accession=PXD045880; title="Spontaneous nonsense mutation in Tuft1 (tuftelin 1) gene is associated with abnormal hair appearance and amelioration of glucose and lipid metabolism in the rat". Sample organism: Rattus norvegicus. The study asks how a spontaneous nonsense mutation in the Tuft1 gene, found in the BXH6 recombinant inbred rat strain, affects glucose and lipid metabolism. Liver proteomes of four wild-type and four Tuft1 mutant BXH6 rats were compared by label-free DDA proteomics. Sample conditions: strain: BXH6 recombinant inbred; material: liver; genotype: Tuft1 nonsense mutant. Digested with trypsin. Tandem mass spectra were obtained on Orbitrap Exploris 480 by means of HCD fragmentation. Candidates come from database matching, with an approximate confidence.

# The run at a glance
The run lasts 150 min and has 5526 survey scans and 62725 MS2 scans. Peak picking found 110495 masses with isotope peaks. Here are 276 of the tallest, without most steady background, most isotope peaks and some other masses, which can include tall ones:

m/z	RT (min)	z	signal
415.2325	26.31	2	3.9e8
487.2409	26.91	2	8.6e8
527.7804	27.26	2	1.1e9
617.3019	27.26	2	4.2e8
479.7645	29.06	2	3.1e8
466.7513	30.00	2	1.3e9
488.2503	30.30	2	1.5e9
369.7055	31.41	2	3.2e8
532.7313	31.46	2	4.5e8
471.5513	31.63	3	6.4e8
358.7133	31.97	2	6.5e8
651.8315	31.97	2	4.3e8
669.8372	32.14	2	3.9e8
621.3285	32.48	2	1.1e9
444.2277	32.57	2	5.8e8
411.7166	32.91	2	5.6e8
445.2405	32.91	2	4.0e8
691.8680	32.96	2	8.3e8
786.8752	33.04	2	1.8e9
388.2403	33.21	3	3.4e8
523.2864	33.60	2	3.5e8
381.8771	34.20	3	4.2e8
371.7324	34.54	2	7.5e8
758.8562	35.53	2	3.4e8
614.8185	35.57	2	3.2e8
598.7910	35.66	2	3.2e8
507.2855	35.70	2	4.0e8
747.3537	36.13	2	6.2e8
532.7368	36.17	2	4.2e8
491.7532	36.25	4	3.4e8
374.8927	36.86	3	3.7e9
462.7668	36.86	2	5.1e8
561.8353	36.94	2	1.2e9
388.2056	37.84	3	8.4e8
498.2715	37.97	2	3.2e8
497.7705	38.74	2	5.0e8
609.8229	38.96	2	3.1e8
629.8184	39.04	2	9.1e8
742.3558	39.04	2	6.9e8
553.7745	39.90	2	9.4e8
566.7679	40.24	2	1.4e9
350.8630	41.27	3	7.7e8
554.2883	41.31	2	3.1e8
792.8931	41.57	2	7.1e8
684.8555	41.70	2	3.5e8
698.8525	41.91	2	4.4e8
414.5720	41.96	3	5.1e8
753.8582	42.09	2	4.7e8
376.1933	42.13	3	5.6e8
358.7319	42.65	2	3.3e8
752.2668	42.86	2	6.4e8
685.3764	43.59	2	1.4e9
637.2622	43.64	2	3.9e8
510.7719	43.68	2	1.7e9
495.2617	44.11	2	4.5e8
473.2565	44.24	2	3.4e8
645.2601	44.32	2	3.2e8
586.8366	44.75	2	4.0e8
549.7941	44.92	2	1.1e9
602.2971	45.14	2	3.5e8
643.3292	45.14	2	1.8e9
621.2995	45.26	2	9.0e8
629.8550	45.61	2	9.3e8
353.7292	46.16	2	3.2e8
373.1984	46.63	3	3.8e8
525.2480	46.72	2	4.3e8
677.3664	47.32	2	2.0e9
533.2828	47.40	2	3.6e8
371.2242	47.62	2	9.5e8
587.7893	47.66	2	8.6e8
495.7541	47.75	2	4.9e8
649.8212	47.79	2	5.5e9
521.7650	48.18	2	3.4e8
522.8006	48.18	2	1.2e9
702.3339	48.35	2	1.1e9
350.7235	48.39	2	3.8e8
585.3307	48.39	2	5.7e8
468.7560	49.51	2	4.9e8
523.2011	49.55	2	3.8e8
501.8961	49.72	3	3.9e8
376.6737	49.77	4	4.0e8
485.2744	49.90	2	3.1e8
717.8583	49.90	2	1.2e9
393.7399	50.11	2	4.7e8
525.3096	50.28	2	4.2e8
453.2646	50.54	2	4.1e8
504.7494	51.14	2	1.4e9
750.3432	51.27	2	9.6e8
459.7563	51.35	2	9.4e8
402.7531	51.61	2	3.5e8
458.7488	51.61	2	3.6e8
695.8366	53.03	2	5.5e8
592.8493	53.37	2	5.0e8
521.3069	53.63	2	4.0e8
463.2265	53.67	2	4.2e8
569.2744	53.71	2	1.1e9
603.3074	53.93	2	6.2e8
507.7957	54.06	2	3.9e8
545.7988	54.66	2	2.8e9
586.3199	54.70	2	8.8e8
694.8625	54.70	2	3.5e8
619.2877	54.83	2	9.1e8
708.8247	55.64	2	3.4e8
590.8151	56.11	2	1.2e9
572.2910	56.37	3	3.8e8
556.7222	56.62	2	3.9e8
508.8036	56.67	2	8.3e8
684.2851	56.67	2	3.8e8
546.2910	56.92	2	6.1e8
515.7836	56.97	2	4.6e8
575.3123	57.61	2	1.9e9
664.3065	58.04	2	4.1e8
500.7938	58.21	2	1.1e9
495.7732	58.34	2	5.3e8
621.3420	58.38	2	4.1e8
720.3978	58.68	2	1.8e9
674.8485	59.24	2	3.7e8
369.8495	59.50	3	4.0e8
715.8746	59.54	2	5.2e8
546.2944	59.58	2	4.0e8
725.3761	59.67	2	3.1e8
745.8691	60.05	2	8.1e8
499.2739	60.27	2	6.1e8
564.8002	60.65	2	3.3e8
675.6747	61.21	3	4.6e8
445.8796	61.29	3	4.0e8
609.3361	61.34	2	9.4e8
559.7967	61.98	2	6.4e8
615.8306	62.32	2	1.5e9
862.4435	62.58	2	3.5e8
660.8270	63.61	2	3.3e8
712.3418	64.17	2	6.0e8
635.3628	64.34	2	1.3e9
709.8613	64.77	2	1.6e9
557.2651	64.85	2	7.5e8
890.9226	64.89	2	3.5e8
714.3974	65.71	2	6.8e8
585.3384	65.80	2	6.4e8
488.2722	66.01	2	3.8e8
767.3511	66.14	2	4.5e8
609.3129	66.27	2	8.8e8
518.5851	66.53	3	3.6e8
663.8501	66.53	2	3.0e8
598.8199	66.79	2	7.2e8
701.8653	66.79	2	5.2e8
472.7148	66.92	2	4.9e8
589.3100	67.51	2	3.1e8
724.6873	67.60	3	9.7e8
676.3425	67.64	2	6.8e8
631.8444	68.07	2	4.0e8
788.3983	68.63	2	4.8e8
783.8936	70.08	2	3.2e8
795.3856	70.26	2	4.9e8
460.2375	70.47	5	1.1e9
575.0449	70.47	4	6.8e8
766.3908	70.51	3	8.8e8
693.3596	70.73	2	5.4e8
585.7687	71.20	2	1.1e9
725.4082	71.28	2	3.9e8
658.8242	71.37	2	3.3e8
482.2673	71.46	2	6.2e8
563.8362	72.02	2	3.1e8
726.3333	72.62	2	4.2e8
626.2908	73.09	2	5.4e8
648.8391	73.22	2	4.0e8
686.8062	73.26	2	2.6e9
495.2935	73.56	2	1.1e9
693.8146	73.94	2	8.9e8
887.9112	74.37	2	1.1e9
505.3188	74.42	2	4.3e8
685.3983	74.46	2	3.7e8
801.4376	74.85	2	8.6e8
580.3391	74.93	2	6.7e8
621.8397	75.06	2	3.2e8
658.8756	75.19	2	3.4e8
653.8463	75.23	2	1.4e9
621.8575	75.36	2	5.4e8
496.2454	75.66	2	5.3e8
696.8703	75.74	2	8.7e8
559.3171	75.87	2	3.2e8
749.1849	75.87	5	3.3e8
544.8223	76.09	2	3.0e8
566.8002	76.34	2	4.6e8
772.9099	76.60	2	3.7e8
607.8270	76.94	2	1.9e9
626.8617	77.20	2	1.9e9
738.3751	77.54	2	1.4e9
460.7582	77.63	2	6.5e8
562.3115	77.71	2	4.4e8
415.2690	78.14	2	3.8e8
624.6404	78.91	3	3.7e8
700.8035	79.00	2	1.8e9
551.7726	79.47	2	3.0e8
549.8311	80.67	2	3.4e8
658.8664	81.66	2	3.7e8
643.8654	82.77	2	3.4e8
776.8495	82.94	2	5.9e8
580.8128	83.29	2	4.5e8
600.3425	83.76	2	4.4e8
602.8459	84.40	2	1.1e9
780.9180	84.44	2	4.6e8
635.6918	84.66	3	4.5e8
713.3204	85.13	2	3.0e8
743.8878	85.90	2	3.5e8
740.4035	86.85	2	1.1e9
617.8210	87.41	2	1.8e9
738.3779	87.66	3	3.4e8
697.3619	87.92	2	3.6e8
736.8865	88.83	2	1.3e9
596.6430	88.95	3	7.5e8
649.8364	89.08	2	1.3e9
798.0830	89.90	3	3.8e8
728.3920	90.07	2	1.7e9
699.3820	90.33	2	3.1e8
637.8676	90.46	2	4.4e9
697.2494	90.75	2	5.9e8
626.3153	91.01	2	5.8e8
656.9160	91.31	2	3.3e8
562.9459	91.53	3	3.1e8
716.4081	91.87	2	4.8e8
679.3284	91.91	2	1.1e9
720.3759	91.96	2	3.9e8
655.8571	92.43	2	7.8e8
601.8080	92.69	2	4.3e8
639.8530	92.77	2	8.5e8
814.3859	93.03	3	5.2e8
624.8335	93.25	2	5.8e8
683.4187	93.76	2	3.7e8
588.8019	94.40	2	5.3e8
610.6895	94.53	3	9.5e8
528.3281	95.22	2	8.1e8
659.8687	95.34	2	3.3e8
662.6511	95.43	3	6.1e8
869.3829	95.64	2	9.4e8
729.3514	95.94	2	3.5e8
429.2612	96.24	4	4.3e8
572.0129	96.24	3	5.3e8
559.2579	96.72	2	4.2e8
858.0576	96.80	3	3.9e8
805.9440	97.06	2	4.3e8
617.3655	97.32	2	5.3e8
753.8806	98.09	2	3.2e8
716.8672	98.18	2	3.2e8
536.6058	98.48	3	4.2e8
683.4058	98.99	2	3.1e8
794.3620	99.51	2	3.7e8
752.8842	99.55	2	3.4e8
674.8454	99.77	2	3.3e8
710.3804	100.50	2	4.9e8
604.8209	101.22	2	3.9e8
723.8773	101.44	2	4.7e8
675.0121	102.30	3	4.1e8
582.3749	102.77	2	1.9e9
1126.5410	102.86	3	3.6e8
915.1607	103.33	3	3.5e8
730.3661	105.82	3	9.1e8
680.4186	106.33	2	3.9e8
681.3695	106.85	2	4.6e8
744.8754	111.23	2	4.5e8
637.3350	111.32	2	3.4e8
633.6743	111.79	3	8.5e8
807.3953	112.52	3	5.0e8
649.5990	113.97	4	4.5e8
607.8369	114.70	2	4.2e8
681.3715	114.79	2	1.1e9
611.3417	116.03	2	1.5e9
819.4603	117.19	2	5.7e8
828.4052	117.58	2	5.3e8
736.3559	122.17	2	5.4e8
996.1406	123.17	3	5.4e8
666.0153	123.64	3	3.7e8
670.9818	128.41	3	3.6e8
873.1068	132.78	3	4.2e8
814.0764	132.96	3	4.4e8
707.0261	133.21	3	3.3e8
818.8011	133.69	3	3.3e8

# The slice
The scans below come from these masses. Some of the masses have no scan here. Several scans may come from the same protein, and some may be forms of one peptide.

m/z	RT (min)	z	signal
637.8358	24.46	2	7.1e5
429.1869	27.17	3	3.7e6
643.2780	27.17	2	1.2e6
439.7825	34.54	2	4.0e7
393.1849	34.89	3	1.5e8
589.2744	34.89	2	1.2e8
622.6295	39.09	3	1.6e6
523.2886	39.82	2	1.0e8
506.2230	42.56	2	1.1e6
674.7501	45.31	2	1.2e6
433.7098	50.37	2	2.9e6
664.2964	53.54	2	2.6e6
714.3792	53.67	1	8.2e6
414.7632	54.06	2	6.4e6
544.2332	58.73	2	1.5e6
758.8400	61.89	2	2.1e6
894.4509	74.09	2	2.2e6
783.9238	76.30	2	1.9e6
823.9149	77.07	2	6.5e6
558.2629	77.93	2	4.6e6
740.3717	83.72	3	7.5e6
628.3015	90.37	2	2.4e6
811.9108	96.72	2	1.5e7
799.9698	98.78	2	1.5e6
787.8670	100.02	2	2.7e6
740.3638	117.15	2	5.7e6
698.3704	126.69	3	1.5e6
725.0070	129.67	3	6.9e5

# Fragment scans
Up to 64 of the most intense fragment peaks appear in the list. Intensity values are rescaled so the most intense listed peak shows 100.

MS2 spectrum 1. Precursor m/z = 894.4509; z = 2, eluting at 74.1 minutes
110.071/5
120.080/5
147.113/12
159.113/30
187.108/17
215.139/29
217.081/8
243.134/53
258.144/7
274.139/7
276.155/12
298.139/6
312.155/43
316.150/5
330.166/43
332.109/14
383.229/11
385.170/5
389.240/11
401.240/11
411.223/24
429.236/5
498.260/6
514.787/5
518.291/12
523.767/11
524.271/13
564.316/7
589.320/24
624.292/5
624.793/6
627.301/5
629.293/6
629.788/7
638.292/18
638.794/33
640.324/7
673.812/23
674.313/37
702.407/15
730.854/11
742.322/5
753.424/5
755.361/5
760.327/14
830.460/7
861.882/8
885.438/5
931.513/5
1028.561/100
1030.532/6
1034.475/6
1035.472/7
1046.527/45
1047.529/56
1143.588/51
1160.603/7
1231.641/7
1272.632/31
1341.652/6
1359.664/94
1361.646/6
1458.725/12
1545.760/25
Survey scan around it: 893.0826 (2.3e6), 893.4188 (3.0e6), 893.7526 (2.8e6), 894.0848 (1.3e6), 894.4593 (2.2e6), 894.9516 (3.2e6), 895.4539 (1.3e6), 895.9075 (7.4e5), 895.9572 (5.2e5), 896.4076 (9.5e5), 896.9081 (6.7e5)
Fragment ions: y1 (147.11), internal SV-CO (159.11), internal SV (187.11), a2 (215.14), internal ES (217.08), b2 (243.13), y2-H2O (258.14), internal SVS (274.14), y2 (276.16), internal ESV-H2O (298.14), b3-H2O (312.16), internal ESV (316.15), b3 (330.17), internal SED (332.11), y3 (389.24), a4 (401.24), b4-H2O (411.22), b4 (429.24), b5-H2O (498.26), y9^2 (514.79), y5 (589.32), b6-H2O (627.30), y6 (702.41), b7-H2O (742.32), b7 (760.33), y7 (830.46), prec-H2O^2 (885.44), y8 (931.51), y9 (1028.56), y10 (1143.59), y11 (1272.63), y12-H2O (1341.65), y12 (1359.66), y13 (1458.73), y14 (1545.76)
Sequence: LESVSEDPTQLAEIEK
Match probability: 99%
Other candidates: none close

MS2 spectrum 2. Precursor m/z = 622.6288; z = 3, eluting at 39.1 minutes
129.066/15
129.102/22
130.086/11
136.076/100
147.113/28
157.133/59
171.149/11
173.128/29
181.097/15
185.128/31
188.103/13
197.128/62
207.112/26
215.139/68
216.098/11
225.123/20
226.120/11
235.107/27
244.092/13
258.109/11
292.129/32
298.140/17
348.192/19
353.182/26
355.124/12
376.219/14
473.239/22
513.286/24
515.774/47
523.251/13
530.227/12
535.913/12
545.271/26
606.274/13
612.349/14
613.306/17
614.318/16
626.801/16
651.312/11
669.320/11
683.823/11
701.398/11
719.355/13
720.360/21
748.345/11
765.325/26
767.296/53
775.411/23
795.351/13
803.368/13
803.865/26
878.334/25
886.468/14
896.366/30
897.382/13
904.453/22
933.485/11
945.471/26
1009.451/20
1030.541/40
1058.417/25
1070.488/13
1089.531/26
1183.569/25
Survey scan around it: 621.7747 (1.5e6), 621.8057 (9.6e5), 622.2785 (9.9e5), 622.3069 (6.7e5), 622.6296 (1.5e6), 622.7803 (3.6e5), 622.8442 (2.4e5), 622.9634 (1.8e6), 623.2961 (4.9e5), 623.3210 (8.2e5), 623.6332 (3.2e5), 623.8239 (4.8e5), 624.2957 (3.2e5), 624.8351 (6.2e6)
Fragment ions: y1-H2O (129.10), y1-NH3 (130.09), Y immonium (136.08), y1 (147.11), a2 (215.14), b2-H2O (225.12), b3-H2O (353.18), y3 (376.22), y9^2 (545.27), y5 (612.35), y10^2 (626.80), y11^2 (683.82), y12^2 (748.35), y6 (775.41), y13-H2O^2 (803.37), y13-NH3^2 (803.87), y7 (904.45), y9 (1089.53)
Sequence: EIQENYGQEYVHTQK
Match probability: 99%
Other candidates: none close

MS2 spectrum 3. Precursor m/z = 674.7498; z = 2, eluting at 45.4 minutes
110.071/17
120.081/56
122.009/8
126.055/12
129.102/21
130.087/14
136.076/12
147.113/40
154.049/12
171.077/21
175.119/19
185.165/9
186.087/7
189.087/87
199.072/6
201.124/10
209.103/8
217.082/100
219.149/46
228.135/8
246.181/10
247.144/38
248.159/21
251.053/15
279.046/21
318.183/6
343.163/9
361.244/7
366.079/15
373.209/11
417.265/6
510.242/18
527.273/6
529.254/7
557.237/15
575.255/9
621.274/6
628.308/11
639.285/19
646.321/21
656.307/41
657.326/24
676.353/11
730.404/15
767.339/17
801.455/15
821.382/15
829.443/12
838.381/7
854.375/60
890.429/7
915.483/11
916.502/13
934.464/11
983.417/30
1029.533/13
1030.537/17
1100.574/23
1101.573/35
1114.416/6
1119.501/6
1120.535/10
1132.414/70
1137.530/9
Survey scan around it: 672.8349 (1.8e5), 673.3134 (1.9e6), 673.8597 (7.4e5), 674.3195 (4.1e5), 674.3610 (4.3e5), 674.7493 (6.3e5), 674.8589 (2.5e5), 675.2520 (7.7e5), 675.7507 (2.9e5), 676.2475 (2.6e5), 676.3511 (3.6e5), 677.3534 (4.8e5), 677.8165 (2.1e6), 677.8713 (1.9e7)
Fragment ions: y1-H2O (129.10), y1-NH3 (130.09), y1 (147.11), a2 (189.09), b2-H2O (199.07), b2 (217.08), y2 (248.16), internal EC[+45.9877]-CO (251.05), internal EC[+45.9877] (279.05), y3 (361.24), b3 (366.08), y4 (510.24), y5-H2O (621.27), y5 (639.29), y6 (767.34), y7 (854.38), y8 (983.42), y9 (1132.41)
Sequence: SEC[+45.9877]ESQEC[+45.9877]ITK
Match probability: 99%
Other candidates: none close

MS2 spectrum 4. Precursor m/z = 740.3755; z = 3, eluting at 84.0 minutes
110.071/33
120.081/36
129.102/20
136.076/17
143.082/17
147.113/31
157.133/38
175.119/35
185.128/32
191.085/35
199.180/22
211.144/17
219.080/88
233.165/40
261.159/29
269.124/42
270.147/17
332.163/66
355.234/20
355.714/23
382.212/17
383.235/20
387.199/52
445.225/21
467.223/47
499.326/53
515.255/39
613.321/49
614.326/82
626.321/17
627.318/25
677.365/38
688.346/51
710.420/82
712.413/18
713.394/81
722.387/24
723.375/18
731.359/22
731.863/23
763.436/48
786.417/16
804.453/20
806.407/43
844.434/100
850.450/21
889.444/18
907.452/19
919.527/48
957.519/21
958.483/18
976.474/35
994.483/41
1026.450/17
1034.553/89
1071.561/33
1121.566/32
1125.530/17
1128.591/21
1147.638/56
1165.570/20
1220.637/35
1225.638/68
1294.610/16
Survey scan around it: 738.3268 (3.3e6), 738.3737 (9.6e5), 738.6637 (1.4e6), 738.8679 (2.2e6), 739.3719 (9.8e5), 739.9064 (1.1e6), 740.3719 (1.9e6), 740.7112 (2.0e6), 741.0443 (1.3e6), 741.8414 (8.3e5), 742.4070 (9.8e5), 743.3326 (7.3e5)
Fragment ions: H immonium (110.07), y1 (175.12), internal LP (211.14), internal PGN (269.12), y3 (387.20), b8-H2O^2 (445.23), b4 (467.22), y4 (515.26), y11^2 (613.32), y5 (614.33), b6 (677.37), b13^2 (688.35), y6 (713.39), b7 (806.41), y7 (844.43), b8-H2O (889.44), b8 (907.45), y8 (957.52), b9-H2O (976.47), b9 (994.48), y9 (1071.56), y10 (1128.59), y11 (1225.64)
Sequence: HTDLPLETSPGNLMVVQPDR
Match probability: 99%
Other candidates: none close

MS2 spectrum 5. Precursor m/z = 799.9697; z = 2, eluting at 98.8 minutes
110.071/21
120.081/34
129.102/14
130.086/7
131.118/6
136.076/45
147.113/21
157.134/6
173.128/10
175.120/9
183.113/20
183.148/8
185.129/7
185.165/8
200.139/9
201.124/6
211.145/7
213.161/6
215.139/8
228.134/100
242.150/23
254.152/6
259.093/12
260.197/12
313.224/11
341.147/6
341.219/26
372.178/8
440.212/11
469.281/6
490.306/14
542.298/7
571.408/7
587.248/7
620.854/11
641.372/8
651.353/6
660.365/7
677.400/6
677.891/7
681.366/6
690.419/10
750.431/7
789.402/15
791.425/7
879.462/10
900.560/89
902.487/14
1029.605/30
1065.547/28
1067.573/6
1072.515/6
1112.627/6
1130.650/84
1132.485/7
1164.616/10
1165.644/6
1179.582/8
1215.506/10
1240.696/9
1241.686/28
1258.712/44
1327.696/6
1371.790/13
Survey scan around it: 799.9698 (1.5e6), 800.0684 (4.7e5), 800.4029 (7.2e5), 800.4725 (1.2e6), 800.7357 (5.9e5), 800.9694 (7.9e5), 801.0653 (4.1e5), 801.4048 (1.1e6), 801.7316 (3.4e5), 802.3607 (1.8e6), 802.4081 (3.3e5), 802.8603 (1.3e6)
Fragment ions: y1-H2O (129.10), y1-NH3 (130.09), y1 (147.11), internal TV-CO (173.13), internal TV-H2O (183.11), internal PL-CO (183.15), internal VL-CO (185.17), a3 (200.14), internal TV (201.12), internal PL (211.15), internal VL (213.16), internal LT (215.14), b3 (228.13), internal LQ (242.15), y2 (260.20), a4 (313.22), b4 (341.22), b5 (469.28), y4 (490.31), internal PLTVM (542.30), y11-H2O^2 (620.85), internal PLTVMV (641.37), y12-H2O^2 (677.40), y12-NH3^2 (677.89), y6 (690.42), y8 (900.56), y9 (1029.61), y10 (1130.65), y11-H2O (1240.70), y11-NH3 (1241.69), y11 (1258.71), y12 (1371.79)
Sequence: GAVLQTEPLTVMVLK
Match probability: 99%
Other candidates: none close

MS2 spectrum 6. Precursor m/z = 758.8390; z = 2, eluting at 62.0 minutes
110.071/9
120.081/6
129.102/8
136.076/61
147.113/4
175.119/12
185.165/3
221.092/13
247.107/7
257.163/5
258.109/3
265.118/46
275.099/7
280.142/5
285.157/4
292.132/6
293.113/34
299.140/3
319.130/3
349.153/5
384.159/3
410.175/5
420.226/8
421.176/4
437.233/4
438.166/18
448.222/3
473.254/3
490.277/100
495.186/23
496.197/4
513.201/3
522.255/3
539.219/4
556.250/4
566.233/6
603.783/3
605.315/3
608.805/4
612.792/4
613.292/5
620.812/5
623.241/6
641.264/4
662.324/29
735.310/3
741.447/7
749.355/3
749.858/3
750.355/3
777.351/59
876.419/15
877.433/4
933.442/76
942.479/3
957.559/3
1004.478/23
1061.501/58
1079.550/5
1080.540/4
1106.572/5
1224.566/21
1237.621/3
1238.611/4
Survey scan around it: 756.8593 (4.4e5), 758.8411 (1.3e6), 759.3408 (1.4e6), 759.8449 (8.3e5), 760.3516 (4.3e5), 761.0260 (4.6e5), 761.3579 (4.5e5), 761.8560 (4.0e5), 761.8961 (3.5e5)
Fragment ions: F immonium (120.08), Y immonium (136.08), y1 (175.12), internal YG (221.09), a2 (265.12), b2-H2O (275.10), internal GAGV (285.16), b2 (293.11), internal YGAG (349.15), b3-H2O (438.17), y4-NH3 (473.25), y4 (490.28), b4-H2O (495.19), b4 (513.20), y11-H2O^2 (522.26), y12-H2O^2 (603.78), y12^2 (612.79), y12^2 isotope (613.29), b6-H2O (623.24), y6 (662.32), y7 (777.35), y8 (876.42), y9 (933.44), y10 (1004.48), y11 (1061.50), y12 (1224.57)
Sequence: EYYGAGVDGDPAFR
Match probability: 99%
Other candidates: none close

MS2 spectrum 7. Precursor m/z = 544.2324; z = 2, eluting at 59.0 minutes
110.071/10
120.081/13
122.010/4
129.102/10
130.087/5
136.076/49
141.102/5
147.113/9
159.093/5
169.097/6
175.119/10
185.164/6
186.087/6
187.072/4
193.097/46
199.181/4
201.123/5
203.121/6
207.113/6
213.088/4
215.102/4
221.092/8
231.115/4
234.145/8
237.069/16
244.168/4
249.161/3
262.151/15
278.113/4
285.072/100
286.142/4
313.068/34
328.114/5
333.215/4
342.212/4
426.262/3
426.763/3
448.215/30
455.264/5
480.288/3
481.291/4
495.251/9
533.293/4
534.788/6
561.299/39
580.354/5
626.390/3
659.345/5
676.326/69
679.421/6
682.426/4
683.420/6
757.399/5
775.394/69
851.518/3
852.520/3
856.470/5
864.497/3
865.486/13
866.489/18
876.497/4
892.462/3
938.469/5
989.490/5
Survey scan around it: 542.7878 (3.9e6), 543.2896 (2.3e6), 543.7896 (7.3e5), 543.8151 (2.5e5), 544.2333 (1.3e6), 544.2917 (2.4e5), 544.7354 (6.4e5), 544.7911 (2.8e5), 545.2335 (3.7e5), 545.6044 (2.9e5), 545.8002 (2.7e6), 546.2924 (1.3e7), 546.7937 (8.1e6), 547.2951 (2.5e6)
Fragment ions: a1 (122.01), Y immonium (136.08), y1 (175.12), internal GE (187.07), internal VD (215.10), y2 (262.15), a2 (285.07), internal DLG (286.14), b2 (313.07), y4 (448.22), y5 (561.30), y6 (676.33), y7 (775.39)
Sequence: C[+45.9877]YVDLGESR
Match probability: 99%
Other candidates: none close

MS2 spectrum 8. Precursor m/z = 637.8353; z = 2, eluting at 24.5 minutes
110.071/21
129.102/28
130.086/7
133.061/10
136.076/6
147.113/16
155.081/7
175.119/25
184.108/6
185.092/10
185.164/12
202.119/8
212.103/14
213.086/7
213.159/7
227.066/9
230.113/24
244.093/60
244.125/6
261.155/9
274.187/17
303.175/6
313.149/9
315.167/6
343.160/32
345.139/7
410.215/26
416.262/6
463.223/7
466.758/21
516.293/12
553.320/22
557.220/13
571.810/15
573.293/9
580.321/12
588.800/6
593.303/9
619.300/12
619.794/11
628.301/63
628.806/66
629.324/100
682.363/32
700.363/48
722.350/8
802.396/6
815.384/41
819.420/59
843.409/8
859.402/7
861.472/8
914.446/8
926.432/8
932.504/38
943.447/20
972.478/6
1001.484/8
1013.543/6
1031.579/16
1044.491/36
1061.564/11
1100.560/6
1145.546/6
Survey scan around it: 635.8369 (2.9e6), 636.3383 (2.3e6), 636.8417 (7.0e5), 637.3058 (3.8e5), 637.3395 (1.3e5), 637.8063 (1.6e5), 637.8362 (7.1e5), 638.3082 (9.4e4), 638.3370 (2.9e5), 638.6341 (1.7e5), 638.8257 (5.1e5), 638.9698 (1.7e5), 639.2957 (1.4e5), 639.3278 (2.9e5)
Fragment ions: H immonium (110.07), y1 (175.12), internal VL-CO (185.16), internal VL (213.16), b2-NH3 (227.07), b2 (244.09), y2 (303.18), a3 (315.17), b3 (343.16), y6^2 (410.22), y3 (416.26), y7^2 (466.76), y8^2 (516.29), y4 (553.32), y9-NH3^2 (571.81), y9^2 (580.32), b5 (593.30), prec-NH3^2 (629.32), y5 (682.36), b6 (722.35), y6-NH3 (802.40), y6 (819.42), b7 (859.40), y7 (932.50), b8 (972.48), y8 (1031.58), b9 (1100.56)
Sequence: DQVLHEHIQR
Match probability: 99%
Other candidates: none close

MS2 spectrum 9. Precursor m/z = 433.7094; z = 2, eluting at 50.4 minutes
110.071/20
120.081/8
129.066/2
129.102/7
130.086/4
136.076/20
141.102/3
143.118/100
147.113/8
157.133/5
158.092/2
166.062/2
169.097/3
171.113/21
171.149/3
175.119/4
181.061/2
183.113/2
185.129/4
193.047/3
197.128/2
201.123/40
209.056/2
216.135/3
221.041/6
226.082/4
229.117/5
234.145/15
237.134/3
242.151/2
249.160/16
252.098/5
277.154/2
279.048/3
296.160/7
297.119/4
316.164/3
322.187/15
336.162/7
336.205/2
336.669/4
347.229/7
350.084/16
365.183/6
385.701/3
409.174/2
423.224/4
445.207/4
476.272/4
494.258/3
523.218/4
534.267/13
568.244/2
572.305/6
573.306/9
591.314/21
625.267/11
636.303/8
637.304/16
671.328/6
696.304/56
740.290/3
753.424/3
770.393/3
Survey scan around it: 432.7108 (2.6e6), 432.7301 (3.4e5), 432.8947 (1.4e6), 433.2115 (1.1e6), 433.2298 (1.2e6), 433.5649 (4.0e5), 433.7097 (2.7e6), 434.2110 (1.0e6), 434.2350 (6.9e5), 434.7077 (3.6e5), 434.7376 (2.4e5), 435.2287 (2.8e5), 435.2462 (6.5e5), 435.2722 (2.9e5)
Fragment ions: y1-H2O (129.10), y1-NH3 (130.09), a2 (143.12), y1 (147.11), b2 (171.11), y2-H2O (216.14), y2 (234.15), b3 (242.15), y3 (347.23), internal AC[+45.9877]E (350.08), y4 (476.27), y5 (625.27), y6 (696.30)
Sequence: GIAC[+45.9877]EISK
Match probability: 99%
Other candidates: none close

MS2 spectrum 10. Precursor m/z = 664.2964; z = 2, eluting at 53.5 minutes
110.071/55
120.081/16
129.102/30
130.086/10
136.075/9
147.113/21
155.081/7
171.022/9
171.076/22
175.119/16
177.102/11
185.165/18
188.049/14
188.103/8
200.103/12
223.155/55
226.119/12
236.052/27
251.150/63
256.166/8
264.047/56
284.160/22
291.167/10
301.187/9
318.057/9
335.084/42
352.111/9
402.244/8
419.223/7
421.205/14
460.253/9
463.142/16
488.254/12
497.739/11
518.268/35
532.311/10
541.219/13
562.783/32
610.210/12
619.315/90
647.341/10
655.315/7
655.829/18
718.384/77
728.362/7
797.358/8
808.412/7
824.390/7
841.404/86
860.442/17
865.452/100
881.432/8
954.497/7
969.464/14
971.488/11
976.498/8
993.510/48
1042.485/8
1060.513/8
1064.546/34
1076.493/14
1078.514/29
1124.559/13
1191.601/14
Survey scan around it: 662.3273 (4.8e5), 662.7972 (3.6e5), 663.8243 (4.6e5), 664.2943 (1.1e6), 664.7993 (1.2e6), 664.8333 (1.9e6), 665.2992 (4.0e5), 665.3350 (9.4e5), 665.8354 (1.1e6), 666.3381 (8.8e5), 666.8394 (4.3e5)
Fragment ions: F immonium (120.08), y1 (175.12), internal AQ (200.10), a2 (236.05), b2 (264.05), b3-NH3 (318.06), b3 (335.08), b4 (463.14), y9-H2O^2 (488.25), y5 (518.27), b5 (610.21), y6 (619.32), y7 (718.38), y8 (865.45), y9 (993.51), y10 (1064.55)
Sequence: NC[+45.9877]AQFVTGSQAR
Match probability: 99%
Other candidates: none close

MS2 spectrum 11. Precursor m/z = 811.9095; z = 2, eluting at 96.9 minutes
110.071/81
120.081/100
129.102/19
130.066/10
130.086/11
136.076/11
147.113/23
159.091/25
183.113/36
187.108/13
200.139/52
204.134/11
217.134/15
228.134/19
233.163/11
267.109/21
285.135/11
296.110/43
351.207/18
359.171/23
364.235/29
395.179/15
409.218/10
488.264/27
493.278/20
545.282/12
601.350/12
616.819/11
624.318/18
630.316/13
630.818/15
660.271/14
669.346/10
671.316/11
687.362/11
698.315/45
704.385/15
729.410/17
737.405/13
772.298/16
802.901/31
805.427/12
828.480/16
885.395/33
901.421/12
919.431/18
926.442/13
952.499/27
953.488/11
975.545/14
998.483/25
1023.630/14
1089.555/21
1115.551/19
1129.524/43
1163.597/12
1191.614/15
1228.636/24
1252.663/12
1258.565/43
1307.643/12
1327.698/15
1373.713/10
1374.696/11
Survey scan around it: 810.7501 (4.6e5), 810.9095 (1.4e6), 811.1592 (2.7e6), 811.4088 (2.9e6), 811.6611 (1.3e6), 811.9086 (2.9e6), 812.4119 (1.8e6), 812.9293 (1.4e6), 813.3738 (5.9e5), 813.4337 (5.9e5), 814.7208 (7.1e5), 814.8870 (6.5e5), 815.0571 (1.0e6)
Fragment ions: H immonium (110.07), F immonium (120.08), y1-H2O (129.10), y1-NH3 (130.09), y1 (147.11), y2 (296.11), y3 (395.18), y9^2 (545.28), y11^2 (669.35), b6 (671.32), y6-NH3 (687.36), y6 (704.39), prec-H2O^2 (802.90), y7 (805.43), b8-H2O (901.42), b8 (919.43), y8 (952.50), b9-H2O (998.48), y9 (1089.56), b10 (1115.55), b11 (1228.64), b12 (1327.70)
Sequence: EGVTFHFTPVLVC[+45.9877]K
Match probability: 99%
Other candidates: none close
Looks chimeric with: LLHEMILVC[+45.9877]DAYR, 2+, precursor 811.40. Ions: b3 (364.24), y3 (409.22), b4 (493.28), b5 (624.32), b6 (737.41), y7 (885.40), y9 (1129.52), y10 (1258.57)

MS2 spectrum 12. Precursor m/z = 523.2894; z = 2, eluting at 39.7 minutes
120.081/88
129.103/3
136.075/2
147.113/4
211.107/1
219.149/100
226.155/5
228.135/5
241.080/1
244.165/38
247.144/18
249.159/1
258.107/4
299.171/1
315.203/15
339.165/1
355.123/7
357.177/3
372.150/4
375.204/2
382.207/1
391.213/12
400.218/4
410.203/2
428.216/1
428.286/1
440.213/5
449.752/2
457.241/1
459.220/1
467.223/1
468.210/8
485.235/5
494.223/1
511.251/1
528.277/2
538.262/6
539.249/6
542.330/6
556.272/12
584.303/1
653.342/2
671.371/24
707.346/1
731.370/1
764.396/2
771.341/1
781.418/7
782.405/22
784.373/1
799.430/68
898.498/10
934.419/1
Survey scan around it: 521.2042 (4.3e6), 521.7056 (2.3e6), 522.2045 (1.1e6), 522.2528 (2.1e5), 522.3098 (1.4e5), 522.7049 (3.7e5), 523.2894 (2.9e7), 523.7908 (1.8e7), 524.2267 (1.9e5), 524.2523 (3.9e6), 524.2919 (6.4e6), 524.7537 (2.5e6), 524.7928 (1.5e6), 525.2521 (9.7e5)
Fragment ions: F immonium (120.08), y1-H2O (129.10), y1 (147.11), a2 (219.15), y2-H2O (226.16), internal VQ (228.14), y2 (244.17), b2 (247.14), internal QE (258.11), internal NLA (299.17), y3 (315.20), internal VQE-H2O (339.17), internal VQE (357.18), internal QEN (372.15), b3 (375.20), y7-H2O^2 (391.21), y7^2 (400.22), internal ENLA (428.22), y4 (428.29), y8^2 (449.75), internal QENL (485.24), y5 (542.33), y6 (671.37), b6 (731.37), y7-H2O (781.42), y7-NH3 (782.41), y7 (799.43), y8 (898.50)
Sequence: FVQENLAPK
Match probability: 99%
Other candidates: none close

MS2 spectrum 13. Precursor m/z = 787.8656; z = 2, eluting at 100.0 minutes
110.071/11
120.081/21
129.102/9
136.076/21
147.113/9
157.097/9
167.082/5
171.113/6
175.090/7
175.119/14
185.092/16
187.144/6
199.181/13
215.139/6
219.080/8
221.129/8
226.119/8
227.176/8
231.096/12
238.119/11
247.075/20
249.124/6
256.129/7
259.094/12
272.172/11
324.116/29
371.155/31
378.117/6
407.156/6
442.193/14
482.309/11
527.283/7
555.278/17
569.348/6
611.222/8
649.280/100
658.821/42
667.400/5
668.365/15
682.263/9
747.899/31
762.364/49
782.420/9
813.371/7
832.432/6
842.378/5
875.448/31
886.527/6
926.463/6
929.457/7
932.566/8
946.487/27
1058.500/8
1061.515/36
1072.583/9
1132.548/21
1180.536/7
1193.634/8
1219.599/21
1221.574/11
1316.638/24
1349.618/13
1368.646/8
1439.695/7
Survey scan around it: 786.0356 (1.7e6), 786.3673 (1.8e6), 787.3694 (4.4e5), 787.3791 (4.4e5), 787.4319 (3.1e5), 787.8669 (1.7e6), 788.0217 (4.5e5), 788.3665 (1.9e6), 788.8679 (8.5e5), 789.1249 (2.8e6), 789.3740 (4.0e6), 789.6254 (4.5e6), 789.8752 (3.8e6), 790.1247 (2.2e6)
Fragment ions: internal PS-CO (157.10), internal PS-H2O (167.08), y1 (175.12), internal PS (185.09), internal LL-CO (199.18), internal LL (227.18), a2 (231.10), internal PSA-H2O (238.12), internal PSA (256.13), b2 (259.09), y2 (324.12), internal PSAD (371.16), internal IDC[+45.9877] (378.12), internal PSADA (442.19), internal PSADAL (555.28), y5 (649.28), y12^2 (658.82), b7-H2O (682.26), y6 (762.36), b8 (813.37), y7 (875.45), y8-NH3 (929.46), y8 (946.49), y9 (1061.52), y10 (1132.55), y12 (1316.64)
Sequence: EEPSADALLPIDC[+45.9877]R
Match probability: 99%
Other candidates: none close

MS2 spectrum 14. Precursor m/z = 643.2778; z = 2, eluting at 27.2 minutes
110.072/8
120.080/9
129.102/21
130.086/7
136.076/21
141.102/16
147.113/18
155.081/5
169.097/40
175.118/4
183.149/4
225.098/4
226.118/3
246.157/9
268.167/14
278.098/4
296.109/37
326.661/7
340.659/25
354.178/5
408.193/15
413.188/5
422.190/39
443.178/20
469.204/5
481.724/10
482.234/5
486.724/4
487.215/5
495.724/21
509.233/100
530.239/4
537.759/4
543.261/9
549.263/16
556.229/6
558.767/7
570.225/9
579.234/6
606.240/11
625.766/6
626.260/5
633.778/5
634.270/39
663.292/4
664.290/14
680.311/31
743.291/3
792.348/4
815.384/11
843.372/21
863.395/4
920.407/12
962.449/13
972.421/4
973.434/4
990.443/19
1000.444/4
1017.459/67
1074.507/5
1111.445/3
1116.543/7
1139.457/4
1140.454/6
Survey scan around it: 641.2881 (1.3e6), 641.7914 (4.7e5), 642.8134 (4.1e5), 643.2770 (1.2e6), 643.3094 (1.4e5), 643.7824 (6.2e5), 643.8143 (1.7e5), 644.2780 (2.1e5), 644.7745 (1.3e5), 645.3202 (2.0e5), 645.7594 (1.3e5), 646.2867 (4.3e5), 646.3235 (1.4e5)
Fragment ions: H immonium (110.07), F immonium (120.08), y1-H2O (129.10), y1-NH3 (130.09), Y immonium (136.08), y1 (147.11), y2-H2O (278.10), y2 (296.11), b5^2 (340.66), b6-H2O^2 (413.19), b6^2 (422.19), y3 (443.18), b7-H2O^2 (486.72), b7-NH3^2 (487.22), b7^2 (495.72), b8^2 (570.23), y4 (606.24), prec-H2O^2 (634.27), b5 (680.31), a6 (815.38), b6 (843.37), a7 (962.45), b7 (990.44), y8-NH3 (1140.45)
Sequence: QREEHYFC[+45.9877]K
Match probability: 99%
Other candidates: none close

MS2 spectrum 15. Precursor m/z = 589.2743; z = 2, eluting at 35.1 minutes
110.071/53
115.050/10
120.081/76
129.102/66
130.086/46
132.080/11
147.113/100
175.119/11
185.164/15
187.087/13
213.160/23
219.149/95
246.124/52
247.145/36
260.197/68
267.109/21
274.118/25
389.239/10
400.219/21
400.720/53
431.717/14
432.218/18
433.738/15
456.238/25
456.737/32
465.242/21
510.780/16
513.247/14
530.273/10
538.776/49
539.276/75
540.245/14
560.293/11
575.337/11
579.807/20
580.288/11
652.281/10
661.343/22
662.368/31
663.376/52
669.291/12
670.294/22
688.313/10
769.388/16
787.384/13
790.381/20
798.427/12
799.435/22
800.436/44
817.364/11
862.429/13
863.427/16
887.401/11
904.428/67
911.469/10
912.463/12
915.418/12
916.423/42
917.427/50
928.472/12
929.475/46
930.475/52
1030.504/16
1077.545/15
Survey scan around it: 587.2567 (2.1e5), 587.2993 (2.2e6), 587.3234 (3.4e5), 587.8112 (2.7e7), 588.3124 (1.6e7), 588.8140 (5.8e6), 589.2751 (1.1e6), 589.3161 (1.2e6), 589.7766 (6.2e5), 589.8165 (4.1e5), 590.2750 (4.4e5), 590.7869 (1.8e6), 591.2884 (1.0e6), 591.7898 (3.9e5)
Fragment ions: H immonium (110.07), F immonium (120.08), y1 (175.12), a2 (246.12), b2 (274.12), y4 (560.29), y5 (661.34), y6 (790.38), y7-NH3 (887.40), y7 (904.43)
Sequence: SWNETFHTR
Match probability: 99%
Other candidates: none close
Looks chimeric with: VFEHSSVELK, 2+, precursor 587.81. Ions: y1 (147.11), b2 (247.15), y2 (260.20), y3 (389.24), b4 (513.25), y5 (575.34), y6 (662.37), b8 (915.42), y8 (928.47)

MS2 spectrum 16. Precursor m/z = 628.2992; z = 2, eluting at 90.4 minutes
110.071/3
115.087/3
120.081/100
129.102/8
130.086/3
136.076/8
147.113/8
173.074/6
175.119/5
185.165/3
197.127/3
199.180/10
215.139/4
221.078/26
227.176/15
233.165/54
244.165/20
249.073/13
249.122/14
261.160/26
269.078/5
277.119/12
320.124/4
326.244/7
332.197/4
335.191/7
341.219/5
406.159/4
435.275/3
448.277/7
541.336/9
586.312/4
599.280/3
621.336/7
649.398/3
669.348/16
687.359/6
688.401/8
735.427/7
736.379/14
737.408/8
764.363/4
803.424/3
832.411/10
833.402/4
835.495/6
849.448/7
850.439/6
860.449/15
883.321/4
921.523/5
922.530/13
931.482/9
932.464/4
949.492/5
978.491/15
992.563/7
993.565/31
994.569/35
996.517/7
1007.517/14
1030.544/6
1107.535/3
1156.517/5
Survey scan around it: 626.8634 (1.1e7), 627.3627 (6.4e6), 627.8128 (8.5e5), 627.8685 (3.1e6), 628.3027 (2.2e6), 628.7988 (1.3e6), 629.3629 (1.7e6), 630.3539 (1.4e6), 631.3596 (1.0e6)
Fragment ions: F immonium (120.08), y1-H2O (129.10), y1-NH3 (130.09), y1 (147.11), a2 (221.08), y2 (244.17), b2 (249.07), internal FGD (320.12), y5 (541.34), y6 (688.40), y7 (803.42), y8 (860.45), y9 (1007.52), y10 (1156.52)
Sequence: VC[+45.9877]FGDFPTVPK
Match probability: 99%
Other candidates: none close
Looks chimeric with: FLASVSTVLTSK, 2+, precursor 626.86. Ions: b2 (261.16), b3 (332.20), y3 (335.19), y4 (448.28), y7 (735.43), y9 (921.52), y10 (992.56)

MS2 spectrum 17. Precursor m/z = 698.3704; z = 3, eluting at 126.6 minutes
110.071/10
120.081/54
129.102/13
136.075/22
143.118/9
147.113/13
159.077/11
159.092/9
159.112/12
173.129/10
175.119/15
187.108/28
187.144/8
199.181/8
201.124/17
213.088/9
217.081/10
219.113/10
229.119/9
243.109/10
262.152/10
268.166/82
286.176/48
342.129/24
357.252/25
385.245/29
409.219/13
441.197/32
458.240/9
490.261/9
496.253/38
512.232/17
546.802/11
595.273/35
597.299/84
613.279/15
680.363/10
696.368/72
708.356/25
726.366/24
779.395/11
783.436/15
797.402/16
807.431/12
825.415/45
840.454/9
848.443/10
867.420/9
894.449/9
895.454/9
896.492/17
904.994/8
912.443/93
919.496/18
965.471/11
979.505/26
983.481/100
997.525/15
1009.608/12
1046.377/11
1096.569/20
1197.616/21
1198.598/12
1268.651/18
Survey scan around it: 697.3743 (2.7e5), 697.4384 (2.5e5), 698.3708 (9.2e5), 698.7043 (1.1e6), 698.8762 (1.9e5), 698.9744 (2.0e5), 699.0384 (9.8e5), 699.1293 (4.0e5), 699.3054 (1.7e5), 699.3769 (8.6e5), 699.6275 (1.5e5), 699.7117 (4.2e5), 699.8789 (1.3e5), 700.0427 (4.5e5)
Fragment ions: F immonium (120.08), internal AS (159.08), a2 (159.11), internal VT-CO (173.13), y1 (175.12), b2 (187.11), internal VT (201.12), internal PD (213.09), internal SE (217.08), internal EV (229.12), y2 (262.15), b3-H2O (268.17), b3 (286.18), internal PDE (342.13), a4 (357.25), b4 (385.25), y3 (409.22), internal VPDE (441.20), y4 (496.25), y5 (597.30), y6 (696.37), b7-H2O (708.36), b7 (726.37), y15-H2O^2 (797.40), b8-H2O (807.43), y7 (825.42), y17-H2O^2 (895.45), y8 (912.44), y9-H2O (965.47), b10-H2O (979.51), y9 (983.48), b10 (997.53), y10 (1096.57), y11 (1197.62)
Sequence: VSVVPDEVATIASEVTSFSR
Match probability: 90%
Other candidates: none close

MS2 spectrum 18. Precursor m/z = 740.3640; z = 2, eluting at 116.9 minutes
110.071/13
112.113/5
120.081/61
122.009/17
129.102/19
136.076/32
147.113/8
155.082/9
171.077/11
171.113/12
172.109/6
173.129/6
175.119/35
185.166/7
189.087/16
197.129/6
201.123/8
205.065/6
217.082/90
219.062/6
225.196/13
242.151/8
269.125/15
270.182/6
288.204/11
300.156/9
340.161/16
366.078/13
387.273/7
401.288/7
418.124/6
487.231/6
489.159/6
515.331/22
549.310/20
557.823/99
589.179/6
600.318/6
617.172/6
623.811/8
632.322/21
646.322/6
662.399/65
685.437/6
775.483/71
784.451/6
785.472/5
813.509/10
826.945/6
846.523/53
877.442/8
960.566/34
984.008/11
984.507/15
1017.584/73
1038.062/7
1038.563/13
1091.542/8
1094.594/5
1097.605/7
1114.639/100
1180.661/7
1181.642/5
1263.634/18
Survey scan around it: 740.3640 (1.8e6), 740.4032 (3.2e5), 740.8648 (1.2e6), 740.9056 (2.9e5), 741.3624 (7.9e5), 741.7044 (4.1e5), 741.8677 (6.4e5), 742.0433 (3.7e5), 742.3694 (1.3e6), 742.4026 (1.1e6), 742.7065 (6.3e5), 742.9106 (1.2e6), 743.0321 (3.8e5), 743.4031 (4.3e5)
Fragment ions: F immonium (120.08), internal PG (155.08), y1 (175.12), a2 (189.09), b2 (217.08), internal PGN (269.13), y2 (288.20), internal PGNA (340.16), b3 (366.08), y3 (401.29), internal C[+45.9877]PGN (418.12), y4 (515.33), y10-NH3^2 (549.31), y10^2 (557.82), internal PGNALF (600.32), b6-NH3 (617.17), y11-NH3^2 (623.81), y11^2 (632.32), y5 (662.40), y6 (775.48), y7 (846.52), y8 (960.57), y9 (1017.58), y10-NH3 (1097.61), y10 (1114.64), y11 (1263.63)
Sequence: TDC[+45.9877]PGNALFNLLR
Match probability: 99%
Other candidates: none close

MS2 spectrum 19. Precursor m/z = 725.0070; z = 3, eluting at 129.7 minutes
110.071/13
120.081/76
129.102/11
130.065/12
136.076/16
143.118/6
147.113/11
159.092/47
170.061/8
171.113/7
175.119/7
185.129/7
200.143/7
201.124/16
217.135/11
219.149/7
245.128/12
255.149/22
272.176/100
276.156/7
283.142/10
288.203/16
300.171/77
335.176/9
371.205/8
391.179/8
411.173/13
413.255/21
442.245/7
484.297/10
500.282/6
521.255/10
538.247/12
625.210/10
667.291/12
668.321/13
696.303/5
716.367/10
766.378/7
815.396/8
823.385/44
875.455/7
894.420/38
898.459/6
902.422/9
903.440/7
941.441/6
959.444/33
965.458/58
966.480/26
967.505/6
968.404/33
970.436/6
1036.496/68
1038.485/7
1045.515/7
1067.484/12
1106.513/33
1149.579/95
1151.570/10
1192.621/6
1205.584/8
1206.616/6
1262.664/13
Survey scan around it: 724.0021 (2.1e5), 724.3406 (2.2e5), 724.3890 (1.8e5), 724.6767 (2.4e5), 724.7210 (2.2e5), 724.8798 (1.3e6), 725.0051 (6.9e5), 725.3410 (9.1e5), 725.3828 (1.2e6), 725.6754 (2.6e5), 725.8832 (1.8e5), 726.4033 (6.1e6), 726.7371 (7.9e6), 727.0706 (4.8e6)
Fragment ions: H immonium (110.07), F immonium (120.08), y1-H2O (129.10), y1 (147.11), W immonium (159.09), y3 (335.18), internal FWG (391.18), b8^2 (411.17), y4 (521.26), b6 (625.21), y5 (668.32), y13-NH3^2 (766.38), y6 (815.40), y7 (902.42), y8-H2O (941.44), y8 (959.44), b9 (968.40), b10 (1067.48), y9 (1106.51), y10 (1205.58)
Sequence: ADHGDEVPFVFGSFFWGMK
Match probability: 90%
Other candidates: none close
Looks chimeric with: WLLAAAGVEFDEK, 2+, precursor 724.88. Ions: y2 (276.16), b2 (300.17), b3 (413.26), y4 (538.25), y5 (667.29), y7 (823.39), y8 (894.42), y9 (965.46), y10 (1036.50), y11 (1149.58), y12 (1262.66)

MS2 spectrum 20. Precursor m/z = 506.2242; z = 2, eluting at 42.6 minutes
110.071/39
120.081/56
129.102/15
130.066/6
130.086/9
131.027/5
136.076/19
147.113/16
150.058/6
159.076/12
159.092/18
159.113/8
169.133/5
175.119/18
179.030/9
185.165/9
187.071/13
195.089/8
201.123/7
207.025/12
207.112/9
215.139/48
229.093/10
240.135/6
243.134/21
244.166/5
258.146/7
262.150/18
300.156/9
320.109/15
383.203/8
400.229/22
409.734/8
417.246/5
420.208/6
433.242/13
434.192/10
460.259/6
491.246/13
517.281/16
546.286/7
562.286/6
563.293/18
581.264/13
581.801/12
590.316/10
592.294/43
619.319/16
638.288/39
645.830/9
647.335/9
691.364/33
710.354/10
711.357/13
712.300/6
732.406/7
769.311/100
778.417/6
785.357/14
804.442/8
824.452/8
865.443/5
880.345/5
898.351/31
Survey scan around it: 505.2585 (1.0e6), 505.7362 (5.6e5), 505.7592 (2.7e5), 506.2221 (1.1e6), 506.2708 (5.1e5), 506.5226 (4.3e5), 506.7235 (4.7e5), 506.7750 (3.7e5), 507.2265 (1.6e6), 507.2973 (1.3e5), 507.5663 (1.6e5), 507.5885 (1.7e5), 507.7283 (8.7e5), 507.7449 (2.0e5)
Fragment ions: Y immonium (136.08), y1 (175.12), a2 (215.14), b2 (243.13), b3 (300.16), y3-NH3 (383.20), y3 (400.23), y4 (563.29), y6 (769.31), y7-H2O (880.35), y7 (898.35)
Sequence: LEGC[+45.9877]YPQR
Match probability: 99%
Other candidates: none close

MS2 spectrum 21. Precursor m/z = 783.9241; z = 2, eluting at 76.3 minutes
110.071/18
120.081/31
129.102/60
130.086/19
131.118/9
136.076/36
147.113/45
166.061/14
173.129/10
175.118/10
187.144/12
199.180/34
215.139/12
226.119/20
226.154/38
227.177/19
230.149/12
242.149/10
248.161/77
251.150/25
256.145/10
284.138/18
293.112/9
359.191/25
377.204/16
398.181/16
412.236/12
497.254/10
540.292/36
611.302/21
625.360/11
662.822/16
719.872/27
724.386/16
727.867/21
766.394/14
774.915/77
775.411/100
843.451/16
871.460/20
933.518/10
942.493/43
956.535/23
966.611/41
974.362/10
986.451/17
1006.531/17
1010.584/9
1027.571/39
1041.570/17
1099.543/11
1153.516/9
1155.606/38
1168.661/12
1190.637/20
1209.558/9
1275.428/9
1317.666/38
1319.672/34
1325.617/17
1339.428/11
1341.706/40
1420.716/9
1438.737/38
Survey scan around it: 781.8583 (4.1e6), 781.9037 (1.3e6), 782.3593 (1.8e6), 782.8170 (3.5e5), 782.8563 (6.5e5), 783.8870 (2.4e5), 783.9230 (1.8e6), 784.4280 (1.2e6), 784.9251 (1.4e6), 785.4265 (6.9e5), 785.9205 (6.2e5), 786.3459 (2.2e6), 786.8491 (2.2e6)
Fragment ions: F immonium (120.08), y1-H2O (129.10), y1-NH3 (130.09), Y immonium (136.08), y1 (147.11), b2 (226.15), y2-H2O (230.15), y2 (248.16), internal PW-CO (256.15), internal PW (284.14), internal YE (293.11), y3-H2O (359.19), y3 (377.20), internal PWN (398.18), b3 (412.24), internal PWNV (497.25), y5 (611.30), y12^2 (719.87), y6 (724.39), prec-H2O^2 (774.92), prec-NH3^2 (775.41), b7 (843.45), y7 (871.46), y8 (942.49), b8 (956.54), b9 (1027.57), y9 (1041.57), y10 (1155.61), b10 (1190.64), b11 (1319.67), b12 (1420.72), y12 (1438.74)
Sequence: KPWNVAFLAYETK
Match probability: 99%
Other candidates: none close

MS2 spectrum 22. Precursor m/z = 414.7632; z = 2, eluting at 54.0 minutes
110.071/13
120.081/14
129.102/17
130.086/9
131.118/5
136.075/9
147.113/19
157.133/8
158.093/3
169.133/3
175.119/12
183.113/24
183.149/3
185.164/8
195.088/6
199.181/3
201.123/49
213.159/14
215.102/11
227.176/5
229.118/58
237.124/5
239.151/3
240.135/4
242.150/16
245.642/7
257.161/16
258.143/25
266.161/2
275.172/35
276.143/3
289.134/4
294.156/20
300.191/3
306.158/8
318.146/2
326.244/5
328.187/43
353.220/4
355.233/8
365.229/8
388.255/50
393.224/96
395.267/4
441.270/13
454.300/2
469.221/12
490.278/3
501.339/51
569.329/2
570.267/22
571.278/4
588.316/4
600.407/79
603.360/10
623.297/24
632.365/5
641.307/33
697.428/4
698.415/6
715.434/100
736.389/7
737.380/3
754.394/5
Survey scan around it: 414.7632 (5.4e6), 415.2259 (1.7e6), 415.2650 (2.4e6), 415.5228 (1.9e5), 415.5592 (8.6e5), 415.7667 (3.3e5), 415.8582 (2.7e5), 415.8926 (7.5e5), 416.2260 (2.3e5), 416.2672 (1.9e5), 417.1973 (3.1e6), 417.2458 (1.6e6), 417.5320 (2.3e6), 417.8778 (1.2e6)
Fragment ions: y1-H2O (129.10), y1-NH3 (130.09), y1 (147.11), internal VL-CO (185.16), internal LL-CO (199.18), a2 (201.12), internal VL (213.16), internal DV (215.10), internal LL (227.18), b2 (229.12), internal LQ (242.15), y2-H2O (257.16), y2-NH3 (258.14), y2 (275.17), a3 (300.19), internal VLL (326.24), b3 (328.19), internal LLQ (355.23), y3 (388.26), b4 (441.27), internal VLLQ (454.30), y4 (501.34), y5 (600.41), y6-H2O (697.43), y6 (715.43)
Sequence: LDVLLQK
Match probability: 99%
Other candidates: none close
Looks chimeric with: HGVVPLATYMR, 3+, precursor 415.23. Ions: y1 (175.12), b2 (195.09), b3 (294.16), y2 (306.16), b4 (393.22), y3 (469.22), b5 (490.28), y4 (570.27), b6 (603.36), y5 (641.31), y6 (754.39)

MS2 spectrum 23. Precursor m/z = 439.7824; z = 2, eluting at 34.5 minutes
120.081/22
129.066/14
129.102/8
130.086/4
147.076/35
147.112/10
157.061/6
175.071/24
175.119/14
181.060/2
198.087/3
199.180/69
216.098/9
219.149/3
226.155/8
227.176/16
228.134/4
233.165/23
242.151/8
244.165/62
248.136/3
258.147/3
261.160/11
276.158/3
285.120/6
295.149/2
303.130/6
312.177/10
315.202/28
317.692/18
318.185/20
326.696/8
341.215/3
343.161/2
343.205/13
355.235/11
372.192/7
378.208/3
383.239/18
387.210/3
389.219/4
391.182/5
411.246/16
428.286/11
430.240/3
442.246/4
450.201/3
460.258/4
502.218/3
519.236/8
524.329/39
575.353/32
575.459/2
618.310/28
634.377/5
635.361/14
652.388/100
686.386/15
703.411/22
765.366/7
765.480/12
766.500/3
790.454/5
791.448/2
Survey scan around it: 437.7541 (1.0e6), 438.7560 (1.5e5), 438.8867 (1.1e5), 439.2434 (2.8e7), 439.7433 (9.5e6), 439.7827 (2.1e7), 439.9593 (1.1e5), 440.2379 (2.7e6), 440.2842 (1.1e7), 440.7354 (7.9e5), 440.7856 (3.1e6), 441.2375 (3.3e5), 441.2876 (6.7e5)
Fragment ions: y1 (175.12), a2 (199.18), b2 (227.18), internal IQ (242.15), y2-NH3 (295.15), y2 (312.18), y5-NH3^2 (318.19), y5^2 (326.70), b3 (355.24), y6^2 (383.24), y3 (411.25), y4 (524.33), y5-NH3 (635.36), y5 (652.39), y6 (765.48)
Sequence: IIQLVHR
Match probability: 99%
Other candidates: none close

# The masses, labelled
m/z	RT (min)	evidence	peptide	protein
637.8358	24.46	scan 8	DQVLHEHIQR	Gapvd1
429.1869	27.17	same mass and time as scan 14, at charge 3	QREEHYFC[+45.9877]K	Macrod1
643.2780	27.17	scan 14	QREEHYFC[+45.9877]K	Macrod1
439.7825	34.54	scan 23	IIQLVHR	Mvd
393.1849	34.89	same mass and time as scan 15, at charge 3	SWNETFHTR	Atp5pd
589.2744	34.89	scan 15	SWNETFHTR	Atp5pd
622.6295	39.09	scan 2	EIQENYGQEYVHTQK	Hsd17b2
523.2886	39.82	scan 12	FVQENLAPK	Ivd
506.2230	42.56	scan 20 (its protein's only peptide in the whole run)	LEGC[+45.9877]YPQR	Tspan6 (rests on one peptide)
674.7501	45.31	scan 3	SEC[+45.9877]ESQEC[+45.9877]ITK	Lancl2
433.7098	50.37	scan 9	GIAC[+45.9877]EISK	C9
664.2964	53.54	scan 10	NC[+45.9877]AQFVTGSQAR	Atp5pd
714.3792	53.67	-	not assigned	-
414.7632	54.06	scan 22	LDVLLQK	Rmdn2
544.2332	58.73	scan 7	C[+45.9877]YVDLGESR	Rmdn2
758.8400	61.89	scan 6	EYYGAGVDGDPAFR	Pglyrp2
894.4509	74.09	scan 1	LESVSEDPTQLAEIEK	Scyl1
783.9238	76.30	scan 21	KPWNVAFLAYETK	C9
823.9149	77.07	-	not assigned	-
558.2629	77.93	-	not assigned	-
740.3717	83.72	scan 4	HTDLPLETSPGNLMVVQPDR	Pik3ap1
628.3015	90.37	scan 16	VC[+45.9877]FGDFPTVPK	Elac2
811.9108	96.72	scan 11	EGVTFHFTPVLVC[+45.9877]K	Adpgk
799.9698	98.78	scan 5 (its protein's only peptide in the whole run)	GAVLQTEPLTVMVLK	Mnda (rests on one peptide)
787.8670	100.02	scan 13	EEPSADALLPIDC[+45.9877]R	C9
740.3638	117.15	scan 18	TDC[+45.9877]PGNALFNLLR	Pglyrp2
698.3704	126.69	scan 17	VSVVPDEVATIASEVTSFSR	FAD synthase (A6J6F7)
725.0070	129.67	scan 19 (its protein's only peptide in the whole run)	ADHGDEVPFVFGSFFWGMK	Ces2g (rests on one peptide)

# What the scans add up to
- Scans 6 and 18: 2 peptides of Peptidoglycan recognition protein 2 (Pglyrp2, M0R485). These scans cover residues 274-287 and 500-512 of its 522 residues.
- Scans 7 and 22: 2 peptides of Regulator of microtubule dynamics protein 2 (Rmdn2, Q498D5). These scans cover residues 181-187 and 369-377 of its 412 residues.
- Scans 9, 13 and 21: 3 peptides of Complement component C9 (C9, Q62930). These scans cover residues 29-42, 193-205 and 545-552 of its 554 residues.
- Scans 10 and 15: 2 peptides of ATP synthase peripheral stalk subunit d, mitochondrial (Atp5pd, P31399). These scans cover residues 33-41 and 100-111 of its 161 residues.